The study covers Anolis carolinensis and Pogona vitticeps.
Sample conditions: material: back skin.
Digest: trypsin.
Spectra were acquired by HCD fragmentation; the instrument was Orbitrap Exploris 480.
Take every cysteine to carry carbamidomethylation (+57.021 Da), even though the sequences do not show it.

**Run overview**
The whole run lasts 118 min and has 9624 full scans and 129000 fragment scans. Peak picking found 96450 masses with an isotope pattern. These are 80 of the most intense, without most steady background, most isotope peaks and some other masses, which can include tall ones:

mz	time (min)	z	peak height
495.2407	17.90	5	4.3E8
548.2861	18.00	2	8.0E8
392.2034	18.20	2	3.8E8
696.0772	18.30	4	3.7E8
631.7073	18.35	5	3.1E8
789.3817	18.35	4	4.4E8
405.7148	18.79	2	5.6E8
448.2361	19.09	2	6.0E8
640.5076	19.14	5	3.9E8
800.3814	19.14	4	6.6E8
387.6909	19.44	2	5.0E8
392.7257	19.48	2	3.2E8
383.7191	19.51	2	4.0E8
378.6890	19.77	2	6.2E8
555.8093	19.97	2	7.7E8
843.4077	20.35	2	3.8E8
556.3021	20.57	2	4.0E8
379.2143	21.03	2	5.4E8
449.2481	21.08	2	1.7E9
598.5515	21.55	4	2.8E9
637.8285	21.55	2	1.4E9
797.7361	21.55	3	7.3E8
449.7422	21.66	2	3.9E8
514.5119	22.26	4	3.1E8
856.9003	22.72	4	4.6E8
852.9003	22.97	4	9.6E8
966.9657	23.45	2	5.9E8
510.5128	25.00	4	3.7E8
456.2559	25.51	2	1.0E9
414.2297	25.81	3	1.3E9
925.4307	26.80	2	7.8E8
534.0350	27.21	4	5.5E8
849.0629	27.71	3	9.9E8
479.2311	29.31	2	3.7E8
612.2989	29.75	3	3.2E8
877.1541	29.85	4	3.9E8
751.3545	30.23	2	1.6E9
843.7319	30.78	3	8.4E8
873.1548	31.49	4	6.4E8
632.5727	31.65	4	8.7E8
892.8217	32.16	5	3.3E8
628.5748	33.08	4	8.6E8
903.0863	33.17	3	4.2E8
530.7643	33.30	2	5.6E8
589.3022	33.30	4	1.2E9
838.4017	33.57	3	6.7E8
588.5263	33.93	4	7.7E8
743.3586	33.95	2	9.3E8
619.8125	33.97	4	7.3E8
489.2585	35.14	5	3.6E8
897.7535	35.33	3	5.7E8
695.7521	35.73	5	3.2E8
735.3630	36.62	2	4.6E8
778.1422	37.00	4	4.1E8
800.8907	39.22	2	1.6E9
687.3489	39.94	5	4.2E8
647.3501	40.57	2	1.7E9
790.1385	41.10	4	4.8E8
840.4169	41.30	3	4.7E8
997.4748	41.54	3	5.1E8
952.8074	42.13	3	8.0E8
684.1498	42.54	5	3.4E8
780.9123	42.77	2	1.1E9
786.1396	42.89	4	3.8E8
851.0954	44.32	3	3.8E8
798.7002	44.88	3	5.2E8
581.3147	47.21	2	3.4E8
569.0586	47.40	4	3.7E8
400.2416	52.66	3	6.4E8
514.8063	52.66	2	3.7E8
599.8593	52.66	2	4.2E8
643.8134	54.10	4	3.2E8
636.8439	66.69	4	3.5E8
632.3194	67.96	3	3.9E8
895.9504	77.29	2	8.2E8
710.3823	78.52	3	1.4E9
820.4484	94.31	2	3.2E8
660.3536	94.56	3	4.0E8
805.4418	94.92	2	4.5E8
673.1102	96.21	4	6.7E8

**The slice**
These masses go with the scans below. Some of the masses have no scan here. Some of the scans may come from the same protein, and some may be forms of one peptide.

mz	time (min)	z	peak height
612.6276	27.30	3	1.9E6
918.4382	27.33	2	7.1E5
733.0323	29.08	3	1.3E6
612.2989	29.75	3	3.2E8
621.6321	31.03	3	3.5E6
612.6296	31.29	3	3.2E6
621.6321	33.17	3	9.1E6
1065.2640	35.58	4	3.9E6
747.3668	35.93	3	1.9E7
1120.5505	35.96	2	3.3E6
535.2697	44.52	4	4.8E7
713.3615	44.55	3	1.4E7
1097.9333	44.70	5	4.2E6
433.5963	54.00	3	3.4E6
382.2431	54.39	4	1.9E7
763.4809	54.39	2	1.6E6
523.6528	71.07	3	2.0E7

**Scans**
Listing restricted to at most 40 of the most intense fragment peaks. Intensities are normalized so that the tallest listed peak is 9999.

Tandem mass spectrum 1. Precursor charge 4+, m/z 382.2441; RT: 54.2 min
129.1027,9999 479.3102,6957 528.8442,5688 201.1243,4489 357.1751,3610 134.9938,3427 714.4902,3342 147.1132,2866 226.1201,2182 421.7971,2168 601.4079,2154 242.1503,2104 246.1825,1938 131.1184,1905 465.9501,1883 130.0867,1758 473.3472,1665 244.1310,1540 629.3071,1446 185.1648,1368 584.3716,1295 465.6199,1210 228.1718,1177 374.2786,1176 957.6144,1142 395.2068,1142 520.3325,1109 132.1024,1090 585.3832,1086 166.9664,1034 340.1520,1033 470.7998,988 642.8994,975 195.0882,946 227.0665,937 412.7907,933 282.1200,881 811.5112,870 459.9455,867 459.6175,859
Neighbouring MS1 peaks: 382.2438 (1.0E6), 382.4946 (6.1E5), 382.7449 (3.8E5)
Proposed peptide: LQDLVDKLQVKVK
P(correct): 90%
Protein: Myosin-4-like (LOC110075058, A0ABM5FMB9)
Fragment matches: 129.1027: y1-H2O; 130.0867: y1-NH3; 147.1132: y1; 228.1718: y2-H2O; 242.1503: b2; 244.1310: int DK; 246.1825: y2; 340.1520: b3-NH3; 357.1751: b3; 374.2786: y3; 421.7971: y7 2+; 470.7998: y8-NH3 2+; 473.3472: y4; 479.3102: y8 2+; 520.3325: y9-NH3 2+; 528.8442: y9 2+; 585.3832: y10 2+; 601.4079: y5; 642.8994: y11 2+; 714.4902: y6; 957.6144: y8

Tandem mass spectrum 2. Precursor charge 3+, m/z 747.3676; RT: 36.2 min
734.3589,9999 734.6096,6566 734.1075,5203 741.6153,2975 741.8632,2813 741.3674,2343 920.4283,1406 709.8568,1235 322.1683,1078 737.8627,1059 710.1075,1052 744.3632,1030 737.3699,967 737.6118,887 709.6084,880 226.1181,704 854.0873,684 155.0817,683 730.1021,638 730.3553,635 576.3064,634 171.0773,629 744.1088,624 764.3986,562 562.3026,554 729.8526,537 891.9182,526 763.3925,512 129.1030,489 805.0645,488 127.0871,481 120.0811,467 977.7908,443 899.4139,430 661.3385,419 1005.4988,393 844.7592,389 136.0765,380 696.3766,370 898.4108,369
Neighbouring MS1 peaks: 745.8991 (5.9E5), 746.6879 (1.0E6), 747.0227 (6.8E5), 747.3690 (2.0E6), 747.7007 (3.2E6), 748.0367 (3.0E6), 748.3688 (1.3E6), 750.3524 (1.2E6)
Proposed peptide: AYK[+43.0058]RQSEEAEELSNTNLSK
P(correct): 20%
Other candidates: [+43.0058]-AYKRQSEEAEELSNTNLSK (prob. 15%)
The site of the modification is ambiguous.
Protein: Myosin-4-like (LOC110075058, A0ABM5FMB9), if the peptide is right
Fragment matches, taking the likeliest candidate: 129.1030: y1-H2O; 136.0765: Y immonium; 562.3026: b4; 730.3553: b12-H2O 2+; 741.3674: parent-H2O 3+; 763.3925: y7

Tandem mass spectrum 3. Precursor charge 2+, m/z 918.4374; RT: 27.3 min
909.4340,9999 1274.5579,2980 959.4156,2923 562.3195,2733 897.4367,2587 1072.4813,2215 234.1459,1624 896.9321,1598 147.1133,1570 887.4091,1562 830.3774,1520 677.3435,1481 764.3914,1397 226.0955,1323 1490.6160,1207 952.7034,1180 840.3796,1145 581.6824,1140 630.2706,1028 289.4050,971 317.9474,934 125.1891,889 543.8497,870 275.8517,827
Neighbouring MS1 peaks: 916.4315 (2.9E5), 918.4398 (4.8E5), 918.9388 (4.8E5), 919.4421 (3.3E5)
Proposed peptide: RQSEEAEELSN[+0.9840]TNLSK
P(correct): 99%
Protein: Myosin-4-like (LOC110075058, A0ABM5FMB9)
Fragment matches: 147.1133: y1; 234.1459: y2; 562.3195: y5; 677.3435: y6; 764.3914: y7; 830.3774: b7; 840.3796: y15 2+; 909.4340: parent-H2O 2+; 959.4156: b8; 1072.4813: b9; 1274.5579: b11

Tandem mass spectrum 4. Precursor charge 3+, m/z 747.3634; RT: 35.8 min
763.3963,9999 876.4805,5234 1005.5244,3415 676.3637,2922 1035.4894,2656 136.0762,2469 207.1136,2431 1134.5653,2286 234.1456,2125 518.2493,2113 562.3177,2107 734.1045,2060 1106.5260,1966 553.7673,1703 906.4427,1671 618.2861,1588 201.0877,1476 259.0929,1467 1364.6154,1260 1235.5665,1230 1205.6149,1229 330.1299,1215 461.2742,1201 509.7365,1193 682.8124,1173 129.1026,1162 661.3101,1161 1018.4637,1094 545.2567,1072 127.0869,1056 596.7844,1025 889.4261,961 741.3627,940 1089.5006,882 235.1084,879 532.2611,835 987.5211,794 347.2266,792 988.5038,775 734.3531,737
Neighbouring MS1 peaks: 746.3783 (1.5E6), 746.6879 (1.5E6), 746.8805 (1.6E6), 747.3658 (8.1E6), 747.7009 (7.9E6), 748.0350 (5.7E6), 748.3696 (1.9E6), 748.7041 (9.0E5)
Proposed peptide: AYK[+43.0058]RQSEEAEELSNTNLSK
P(correct): 90%
Protein: Myosin-4-like (LOC110075058, A0ABM5FMB9)
Fragment matches: 129.1026: y1-H2O; 136.0762: Y immonium; 201.0877: int EA; 207.1136: a2; 234.1456: y2; 235.1084: b2; 259.0929: int EE; 330.1299: int EEA; 347.2266: y3; 461.2742: y4; 509.7365: b8-NH3 2+; 518.2493: b8 2+; 545.2567: b9-NH3 2+; 553.7673: b9 2+; 562.3177: b4; 618.2861: b10 2+; 676.3637: y6; 682.8124: b11 2+; 741.3627: parent-H2O 3+; 763.3963: y7; 876.4805: y8; 889.4261: b7-NH3; 906.4427: b7; 987.5211: y9-H2O; 988.5038: y9-NH3; 1005.5244: y9; 1018.4637: b8-NH3; 1035.4894: b8; 1089.5006: b9-NH3; 1106.5260: b9; 1134.5653: y10; 1205.6149: y11; 1235.5665: b10; 1364.6154: b11

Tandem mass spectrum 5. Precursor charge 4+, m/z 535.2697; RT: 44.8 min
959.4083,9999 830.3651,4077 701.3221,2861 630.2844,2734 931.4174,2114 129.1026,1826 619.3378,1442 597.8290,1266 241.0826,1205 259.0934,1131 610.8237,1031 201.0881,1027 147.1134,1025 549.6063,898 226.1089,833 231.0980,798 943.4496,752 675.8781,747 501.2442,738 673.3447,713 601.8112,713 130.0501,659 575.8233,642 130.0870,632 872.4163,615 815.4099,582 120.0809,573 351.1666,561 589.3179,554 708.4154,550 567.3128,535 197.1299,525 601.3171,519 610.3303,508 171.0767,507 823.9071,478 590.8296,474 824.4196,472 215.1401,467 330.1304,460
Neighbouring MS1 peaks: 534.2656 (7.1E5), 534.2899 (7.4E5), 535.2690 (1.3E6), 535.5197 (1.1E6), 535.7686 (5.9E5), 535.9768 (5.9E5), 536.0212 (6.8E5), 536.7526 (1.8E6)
Proposed peptide: RQSEEAEELSNTNLSKFR
P(correct): 90%
Protein: Myosin-4-like (LOC110075058, A0ABM5FMB9)
Fragment matches: 120.0809: F immonium; 201.0881: int EA; 231.0980: int EE-CO; 241.0826: int EE-H2O; 259.0934: int EE; 330.1304: int EEA; 351.1666: b6 2+; 501.2442: b4; 630.2844: b5; 701.3221: b6; 830.3651: b7; 931.4174: a8; 959.4083: b8

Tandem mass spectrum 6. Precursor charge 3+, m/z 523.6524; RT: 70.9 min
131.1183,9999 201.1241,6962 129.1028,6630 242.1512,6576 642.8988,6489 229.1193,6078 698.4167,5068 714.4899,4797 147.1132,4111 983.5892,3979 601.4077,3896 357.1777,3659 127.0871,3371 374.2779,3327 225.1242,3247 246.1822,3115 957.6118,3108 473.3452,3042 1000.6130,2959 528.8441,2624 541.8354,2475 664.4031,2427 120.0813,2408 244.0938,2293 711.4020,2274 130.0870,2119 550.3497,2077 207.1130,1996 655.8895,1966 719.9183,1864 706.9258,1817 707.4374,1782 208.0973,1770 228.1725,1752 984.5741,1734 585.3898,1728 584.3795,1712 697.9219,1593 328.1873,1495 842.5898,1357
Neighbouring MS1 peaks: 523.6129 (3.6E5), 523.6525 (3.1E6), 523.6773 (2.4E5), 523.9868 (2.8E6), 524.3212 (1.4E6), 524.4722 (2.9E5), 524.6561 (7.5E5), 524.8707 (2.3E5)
Proposed peptide: unknown

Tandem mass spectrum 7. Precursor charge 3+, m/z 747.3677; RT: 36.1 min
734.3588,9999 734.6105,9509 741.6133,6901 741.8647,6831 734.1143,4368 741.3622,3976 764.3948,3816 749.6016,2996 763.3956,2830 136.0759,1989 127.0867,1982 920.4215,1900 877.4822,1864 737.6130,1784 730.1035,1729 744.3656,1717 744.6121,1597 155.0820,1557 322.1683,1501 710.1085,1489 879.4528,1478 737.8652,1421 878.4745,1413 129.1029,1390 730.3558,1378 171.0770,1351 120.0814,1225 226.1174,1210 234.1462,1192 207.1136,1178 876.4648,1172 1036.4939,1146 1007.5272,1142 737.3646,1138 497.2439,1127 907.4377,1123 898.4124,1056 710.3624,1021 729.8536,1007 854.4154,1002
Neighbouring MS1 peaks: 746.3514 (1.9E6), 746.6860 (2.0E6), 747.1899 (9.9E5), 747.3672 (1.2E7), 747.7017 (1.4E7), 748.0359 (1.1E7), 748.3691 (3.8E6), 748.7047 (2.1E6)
Proposed peptide: AYK[+43.0058]RQSEEAEELSNTNLSK
P(correct): 20%
Other candidates: [+43.0058]-AYKRQSEEAEELSNTNLSK (prob. 10%)
The site of the modification is ambiguous.
Protein: Myosin-4-like (LOC110075058, A0ABM5FMB9), if the peptide is right
Fragment matches, taking the likeliest candidate: 129.1029: y1-H2O; 136.0759: Y immonium; 207.1136: a2; 234.1462: y2; 730.3558: b12-H2O 2+; 741.3622: parent-H2O 3+; 763.3956: y7; 876.4648: y8

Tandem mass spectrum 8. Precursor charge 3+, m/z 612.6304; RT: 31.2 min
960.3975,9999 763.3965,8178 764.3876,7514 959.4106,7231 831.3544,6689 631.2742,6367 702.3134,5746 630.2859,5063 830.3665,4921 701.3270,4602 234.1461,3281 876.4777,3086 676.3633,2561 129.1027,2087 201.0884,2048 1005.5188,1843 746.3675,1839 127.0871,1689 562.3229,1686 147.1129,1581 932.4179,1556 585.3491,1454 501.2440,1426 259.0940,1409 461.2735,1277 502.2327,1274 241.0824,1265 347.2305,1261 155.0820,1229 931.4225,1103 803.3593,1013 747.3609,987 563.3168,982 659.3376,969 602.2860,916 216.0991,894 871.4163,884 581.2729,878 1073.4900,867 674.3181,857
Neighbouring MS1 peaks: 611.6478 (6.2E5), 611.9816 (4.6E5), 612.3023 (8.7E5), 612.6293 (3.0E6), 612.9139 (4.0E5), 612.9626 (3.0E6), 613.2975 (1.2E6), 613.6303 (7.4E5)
Proposed peptide: RQSEEAEELSNTNLSK selected as M+1
P(correct): 55%
Other candidates: RQ[+0.9840]SEEAEELSNTNLSK (prob. 25%)
Deamidation and a 13C precursor both add about 1 Da.
Protein: Myosin-4-like (LOC110075058, A0ABM5FMB9)
Fragment matches, taking the likeliest candidate: 129.1027: y1-H2O; 147.1129: y1; 201.0884: int EA; 216.0991: int QS; 234.1461: y2; 241.0824: int EE-H2O; 259.0940: int EE; 347.2305: y3; 461.2735: y4; 501.2440: b4; 562.3229: y5; 630.2859: b5; 659.3376: y6-NH3; 676.3633: y6; 701.3270: b6; 746.3675: y7-NH3; 763.3965: y7; 830.3665: b7; 876.4777: y8; 959.4106: b8; 1005.5188: y9

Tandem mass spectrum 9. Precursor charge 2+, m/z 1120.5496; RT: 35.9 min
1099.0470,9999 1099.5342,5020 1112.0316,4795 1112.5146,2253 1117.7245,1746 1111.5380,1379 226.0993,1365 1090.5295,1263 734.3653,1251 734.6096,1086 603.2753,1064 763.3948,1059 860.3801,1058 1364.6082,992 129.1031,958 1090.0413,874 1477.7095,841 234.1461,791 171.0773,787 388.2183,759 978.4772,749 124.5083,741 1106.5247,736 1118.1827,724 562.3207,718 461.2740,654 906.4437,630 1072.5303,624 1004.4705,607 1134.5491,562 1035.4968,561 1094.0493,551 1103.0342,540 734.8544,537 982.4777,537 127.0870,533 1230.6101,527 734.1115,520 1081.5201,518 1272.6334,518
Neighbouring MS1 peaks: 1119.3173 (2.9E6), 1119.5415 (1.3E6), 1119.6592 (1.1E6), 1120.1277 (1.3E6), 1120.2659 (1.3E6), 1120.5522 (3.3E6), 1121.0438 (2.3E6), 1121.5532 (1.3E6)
Proposed peptide: AYK[+43.0058]RQSEEAEELSNTNLSK
P(correct): 30%
Other candidates: [+43.0058]-AYKRQSEEAEELSNTNLSK (prob. 5%)
The site of the modification is ambiguous.
Protein: Myosin-4-like (LOC110075058, A0ABM5FMB9), if the peptide is right
Fragment matches, taking the likeliest candidate: 129.1031: y1-H2O; 234.1461: y2; 461.2740: y4; 562.3207: b4; 763.3948: y7; 906.4437: b7; 1035.4968: b8; 1106.5247: b9; 1111.5380: parent-H2O 2+; 1112.0316: parent-NH3 2+; 1134.5491: y10; 1364.6082: b11; 1477.7095: b12

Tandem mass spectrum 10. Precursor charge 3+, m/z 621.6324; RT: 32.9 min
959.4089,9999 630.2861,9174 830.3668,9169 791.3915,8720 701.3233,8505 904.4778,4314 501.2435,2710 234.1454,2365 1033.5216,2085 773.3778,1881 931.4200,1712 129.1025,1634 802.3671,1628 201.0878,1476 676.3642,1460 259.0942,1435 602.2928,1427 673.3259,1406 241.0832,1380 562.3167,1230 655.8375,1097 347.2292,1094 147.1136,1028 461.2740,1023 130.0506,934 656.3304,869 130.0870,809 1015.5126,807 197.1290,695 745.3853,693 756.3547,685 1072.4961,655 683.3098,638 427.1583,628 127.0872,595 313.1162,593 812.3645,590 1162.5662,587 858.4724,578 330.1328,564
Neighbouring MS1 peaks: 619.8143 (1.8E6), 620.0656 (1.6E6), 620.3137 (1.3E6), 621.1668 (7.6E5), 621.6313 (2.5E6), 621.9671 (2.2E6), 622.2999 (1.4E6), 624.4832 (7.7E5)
Compared with scan 3, this peptide measures about 27.02 Da heavier. The peaks in common include scan 3's b7, b8, b9, y1, y2 and y5. Shifted by that mass: that scan's y7 to 791.3915.
Proposed peptide: RQSEEAEELS[+27.9949]NTNLSK
P(correct): 90%
Protein: Myosin-4-like (LOC110075058, A0ABM5FMB9)
Fragment matches: 129.1025: y1-H2O; 130.0870: y1-NH3; 147.1136: y1; 201.0878: int EA; 234.1454: y2; 241.0832: int EE-H2O; 259.0942: int EE; 330.1328: int EEA; 347.2292: y3; 461.2740: y4; 501.2435: b4; 562.3167: y5; 602.2928: a5; 630.2861: b5; 673.3259: a6; 676.3642: y6; 683.3098: b6-H2O; 701.3233: b6; 773.3778: y7-H2O; 791.3915: y7; 802.3671: a7; 830.3668: b7; 904.4778: y8; 931.4200: a8; 959.4089: b8; 1015.5126: y9-H2O; 1033.5216: y9; 1072.4961: b9; 1162.5662: y10

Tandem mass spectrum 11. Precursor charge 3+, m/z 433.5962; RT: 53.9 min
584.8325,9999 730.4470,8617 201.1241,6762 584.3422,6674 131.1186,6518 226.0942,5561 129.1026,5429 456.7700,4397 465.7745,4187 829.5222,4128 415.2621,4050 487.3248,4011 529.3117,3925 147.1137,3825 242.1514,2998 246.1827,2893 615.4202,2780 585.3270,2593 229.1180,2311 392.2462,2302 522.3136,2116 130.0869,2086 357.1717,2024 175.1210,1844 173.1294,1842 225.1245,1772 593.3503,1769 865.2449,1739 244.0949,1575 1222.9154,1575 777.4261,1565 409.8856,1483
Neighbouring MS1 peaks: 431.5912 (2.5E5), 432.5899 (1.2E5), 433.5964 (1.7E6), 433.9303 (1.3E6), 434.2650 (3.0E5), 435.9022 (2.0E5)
Against scan 1, the neutral mass is about 227.18 Da lighter. The peaks in common include scan 1's b2, b3, y1 and y2. Shifted by that mass, divided by the ion's charge: that scan's y8 to 730.4470 (y6 here), y9 2+ to 415.2621 (y7 2+ here), y11 2+ to 529.3117 (y9 2+ here).
Proposed peptide: LQDLVDKLQVK
P(correct): 99%
Protein: Myosin-4-like (LOC110075058, A0ABM5FMB9)
Fragment matches: 129.1026: y1-H2O; 130.0869: y1-NH3; 147.1137: y1; 201.1241: int DL-CO; 225.1245: b2-NH3; 229.1180: int DL; 242.1514: b2; 244.0949: int QD; 246.1827: y2; 357.1717: b3; 415.2621: y7 2+; 487.3248: y4; 529.3117: y9 2+; 584.3422: y10-H2O 2+; 584.8325: y10-NH3 2+; 593.3503: y10 2+; 615.4202: y5; 730.4470: y6; 829.5222: y7

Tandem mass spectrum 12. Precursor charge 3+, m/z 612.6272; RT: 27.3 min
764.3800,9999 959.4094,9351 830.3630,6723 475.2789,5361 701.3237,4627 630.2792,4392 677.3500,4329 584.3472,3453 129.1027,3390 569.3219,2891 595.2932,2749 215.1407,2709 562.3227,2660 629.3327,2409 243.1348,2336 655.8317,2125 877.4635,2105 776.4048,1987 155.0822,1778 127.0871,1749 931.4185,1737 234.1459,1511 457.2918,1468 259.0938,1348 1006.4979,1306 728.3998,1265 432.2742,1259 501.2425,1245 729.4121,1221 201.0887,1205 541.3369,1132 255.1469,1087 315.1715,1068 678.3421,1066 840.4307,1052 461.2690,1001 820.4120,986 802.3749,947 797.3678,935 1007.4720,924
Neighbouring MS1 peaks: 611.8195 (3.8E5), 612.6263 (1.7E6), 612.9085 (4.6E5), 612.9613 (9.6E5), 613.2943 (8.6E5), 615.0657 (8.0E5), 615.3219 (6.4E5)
Same neutral mass as scan 3, at another charge and at about the same time. Shared peaks include scan 3's b7, b8, y2, y5, y6 and y7.
Proposed peptide: RQSEEAEELSN[+0.9840]TNLSK
P(correct): 98%
Protein: Myosin-4-like (LOC110075058, A0ABM5FMB9)
Fragment matches: 129.1027: y1-H2O; 201.0887: int EA; 215.1407: int EL-CO; 234.1459: y2; 243.1348: int EL; 259.0938: int EE; 461.2690: y4; 501.2425: b4; 562.3227: y5; 595.2932: y11-NH3 2+; 630.2792: b5; 677.3500: y6; 701.3237: b6; 764.3800: y7; 802.3749: a7; 830.3630: b7; 877.4635: y8; 931.4185: a8; 959.4094: b8; 1006.4979: y9

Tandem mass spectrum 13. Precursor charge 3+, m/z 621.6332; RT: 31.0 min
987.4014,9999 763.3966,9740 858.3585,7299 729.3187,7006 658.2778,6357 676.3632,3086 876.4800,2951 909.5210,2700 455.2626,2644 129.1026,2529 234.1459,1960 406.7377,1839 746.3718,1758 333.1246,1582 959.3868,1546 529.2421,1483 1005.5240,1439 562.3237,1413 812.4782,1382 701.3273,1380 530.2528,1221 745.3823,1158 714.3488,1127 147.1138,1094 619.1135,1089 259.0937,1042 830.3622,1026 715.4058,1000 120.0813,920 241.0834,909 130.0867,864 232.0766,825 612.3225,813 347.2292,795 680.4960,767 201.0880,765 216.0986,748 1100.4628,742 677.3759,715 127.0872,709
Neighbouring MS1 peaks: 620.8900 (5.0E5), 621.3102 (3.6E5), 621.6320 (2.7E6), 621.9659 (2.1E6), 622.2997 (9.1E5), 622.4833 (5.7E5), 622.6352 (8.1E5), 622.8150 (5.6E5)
Same precursor as scan 10, but 2 min earlier. A modification may sit on another residue here, which would move the fragments between the two sites. Recurring here: that scan's y1, y2, y3, y5 and y6.
Proposed peptide: RQS[+27.9949]EEAEELSNTNLSK
P(correct): 85%
Protein: Myosin-4-like (LOC110075058, A0ABM5FMB9)
Fragment matches: 129.1026: y1-H2O; 130.0867: y1-NH3; 147.1138: y1; 201.0880: int EA; 216.0986: int NT; 234.1459: y2; 241.0834: int EE-H2O; 259.0937: int EE; 347.2292: y3; 529.2421: b4; 562.3237: y5; 658.2778: b5; 676.3632: y6; 701.3273: a6; 729.3187: b6; 745.3823: y7-H2O; 746.3718: y7-NH3; 763.3966: y7; 830.3622: a7; 858.3585: b7; 876.4800: y8; 987.4014: b8; 1005.5240: y9

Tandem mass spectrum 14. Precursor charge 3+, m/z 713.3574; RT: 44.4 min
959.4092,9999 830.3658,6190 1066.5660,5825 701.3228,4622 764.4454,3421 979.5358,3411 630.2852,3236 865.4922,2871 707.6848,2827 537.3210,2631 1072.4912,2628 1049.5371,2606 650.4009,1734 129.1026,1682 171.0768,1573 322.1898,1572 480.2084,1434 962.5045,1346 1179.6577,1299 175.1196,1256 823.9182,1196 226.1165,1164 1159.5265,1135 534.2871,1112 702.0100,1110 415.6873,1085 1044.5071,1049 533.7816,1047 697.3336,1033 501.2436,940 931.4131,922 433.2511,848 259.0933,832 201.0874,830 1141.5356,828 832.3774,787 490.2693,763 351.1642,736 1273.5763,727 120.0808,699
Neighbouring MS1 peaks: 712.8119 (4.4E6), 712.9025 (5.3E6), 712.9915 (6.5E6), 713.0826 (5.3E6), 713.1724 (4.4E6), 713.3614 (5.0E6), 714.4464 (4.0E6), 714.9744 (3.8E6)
Same neutral mass as scan 5, at another charge and at about the same time. The peaks in common include scan 5's b4, b5, b6, b6 2+, b7 and b8.
Proposed peptide: RQSEEAEELSNTNLSKFR
P(correct): 99%
Protein: Myosin-4-like (LOC110075058, A0ABM5FMB9)
Fragment matches: 120.0808: F immonium; 175.1196: y1; 201.0874: int EA; 259.0933: int EE; 322.1898: y2; 351.1642: b6 2+; 415.6873: b7 2+; 433.2511: y7 2+; 480.2084: b8 2+; 490.2693: y8 2+; 501.2436: b4; 533.7816: y9 2+; 534.2871: y9 2+ 13C; 537.3210: y4; 630.2852: b5; 650.4009: y5; 701.3228: b6; 707.6848: parent-NH3 3+; 764.4454: y6; 830.3658: b7; 865.4922: y7; 931.4131: a8; 959.4092: b8; 962.5045: y8-NH3; 979.5358: y8; 1049.5371: y9-NH3; 1066.5660: y9; 1072.4912: b9; 1159.5265: b10; 1179.6577: y10; 1273.5763: b11

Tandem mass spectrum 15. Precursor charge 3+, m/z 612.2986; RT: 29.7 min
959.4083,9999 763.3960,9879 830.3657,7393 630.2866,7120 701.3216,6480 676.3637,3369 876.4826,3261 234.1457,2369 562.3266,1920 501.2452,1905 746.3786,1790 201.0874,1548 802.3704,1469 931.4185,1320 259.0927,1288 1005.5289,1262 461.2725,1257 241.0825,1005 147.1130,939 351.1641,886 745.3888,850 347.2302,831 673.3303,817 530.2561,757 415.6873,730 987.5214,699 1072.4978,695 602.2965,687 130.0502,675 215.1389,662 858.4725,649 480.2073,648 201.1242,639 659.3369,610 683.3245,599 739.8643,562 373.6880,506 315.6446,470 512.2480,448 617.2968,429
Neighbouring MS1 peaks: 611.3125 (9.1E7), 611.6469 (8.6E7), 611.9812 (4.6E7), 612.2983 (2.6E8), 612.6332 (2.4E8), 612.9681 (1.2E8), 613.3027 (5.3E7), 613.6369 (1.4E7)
Relative to scan 12, the neutral mass is about 0.99 Da lighter. The peaks in common include scan 12's b4, b5, b6, b7, b8, y2, y4 and y5. Moved by the same mass: that scan's y6 to 676.3637, y7 to 763.3960, y8 to 876.4826, y9 to 1005.5289.
Proposed peptide: RQSEEAEELSNTNLSK
P(correct): 99%
Protein: Myosin-4-like (LOC110075058, A0ABM5FMB9)
Fragment matches: 147.1130: y1; 201.0874: int EA; 201.1242: int LS; 234.1457: y2; 241.0825: int EE-H2O; 259.0927: int EE; 315.6446: b5 2+; 347.2302: y3; 351.1641: b6 2+; 373.6880: y7-NH3 2+; 415.6873: b7 2+; 461.2725: y4; 480.2073: b8 2+; 501.2452: b4; 562.3266: y5; 630.2866: b5; 659.3369: y6-NH3; 673.3303: a6; 676.3637: y6; 701.3216: b6; 745.3888: y7-H2O; 763.3960: y7; 802.3704: a7; 830.3657: b7; 858.4725: y8-H2O; 876.4826: y8; 931.4185: a8; 959.4083: b8; 987.5214: y9-H2O; 1005.5289: y9; 1072.4978: b9

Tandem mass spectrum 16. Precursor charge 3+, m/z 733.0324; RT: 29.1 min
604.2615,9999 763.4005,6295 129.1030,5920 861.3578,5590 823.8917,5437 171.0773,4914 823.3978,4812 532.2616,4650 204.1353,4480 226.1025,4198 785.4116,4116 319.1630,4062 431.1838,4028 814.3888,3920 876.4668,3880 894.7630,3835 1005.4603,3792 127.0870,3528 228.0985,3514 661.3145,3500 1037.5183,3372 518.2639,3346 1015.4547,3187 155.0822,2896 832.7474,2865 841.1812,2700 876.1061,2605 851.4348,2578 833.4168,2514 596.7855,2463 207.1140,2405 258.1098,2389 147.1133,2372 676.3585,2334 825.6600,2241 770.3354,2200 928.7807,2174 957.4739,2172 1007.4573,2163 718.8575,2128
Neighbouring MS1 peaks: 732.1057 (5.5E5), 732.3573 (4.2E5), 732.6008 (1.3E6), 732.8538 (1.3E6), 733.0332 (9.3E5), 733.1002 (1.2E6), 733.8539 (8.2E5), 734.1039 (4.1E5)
Relative to scan 4, this peptide measures about 42.99 Da lighter. Recurring here: scan 4's y6, y7 and y8. Shifted by that mass, divided by the ion's charge: that scan's b9 2+ to 532.2616, b10 2+ to 596.7855, b11 2+ to 661.3145.
Proposed peptide: AYKRQSEEAEELSNTNLSK
P(correct): 90%
Protein: Myosin-4-like (LOC110075058, A0ABM5FMB9)
Fragment matches: 129.1030: y1-H2O; 147.1133: y1; 207.1140: a2; 532.2616: b9 2+; 596.7855: b10 2+; 661.3145: b11 2+; 676.3585: y6; 763.4005: y7; 876.4668: y8

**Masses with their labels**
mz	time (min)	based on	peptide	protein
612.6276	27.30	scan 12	RQSEEAEELSN[+0.9840]TNLSK	Myosin-4-like (A0ABM5FMB9)
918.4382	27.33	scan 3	RQSEEAEELSN[+0.9840]TNLSK	Myosin-4-like (A0ABM5FMB9)
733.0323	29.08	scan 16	AYKRQSEEAEELSNTNLSK	Myosin-4-like (A0ABM5FMB9)
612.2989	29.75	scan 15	RQSEEAEELSNTNLSK	Myosin-4-like (A0ABM5FMB9)
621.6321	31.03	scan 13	RQS[+27.9949]EEAEELSNTNLSK	Myosin-4-like (A0ABM5FMB9)
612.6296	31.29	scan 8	RQSEEAEELSNTNLSK selected as M+1 (uncertain)	Myosin-4-like (A0ABM5FMB9)
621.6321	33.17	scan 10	RQSEEAEELS[+27.9949]NTNLSK	Myosin-4-like (A0ABM5FMB9)
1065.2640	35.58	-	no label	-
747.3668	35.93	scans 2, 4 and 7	AYK[+43.0058]RQSEEAEELSNTNLSK	Myosin-4-like (A0ABM5FMB9)
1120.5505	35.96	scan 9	AYK[+43.0058]RQSEEAEELSNTNLSK (only a guess)	Myosin-4-like (A0ABM5FMB9), if the peptide is right
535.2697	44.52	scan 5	RQSEEAEELSNTNLSKFR	Myosin-4-like (A0ABM5FMB9)
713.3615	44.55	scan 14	RQSEEAEELSNTNLSKFR	Myosin-4-like (A0ABM5FMB9)
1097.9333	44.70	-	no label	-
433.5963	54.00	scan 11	LQDLVDKLQVK	Myosin-4-like (A0ABM5FMB9)
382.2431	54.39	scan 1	LQDLVDKLQVKVK	Myosin-4-like (A0ABM5FMB9)
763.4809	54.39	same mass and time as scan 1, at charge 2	LQDLVDKLQVKVK	Myosin-4-like (A0ABM5FMB9)
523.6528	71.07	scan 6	no label	-

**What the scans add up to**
- Scans 1, 3, 4, 5, 8, 10, 11, 12, 13, 14, 15 and 16: 5 peptides of Myosin-4-like (LOC110075058, A0ABM5FMB9). These scans cover residues 1865-1898 of its 1936 residues. Scans 2, 7 and 9 may belong here too.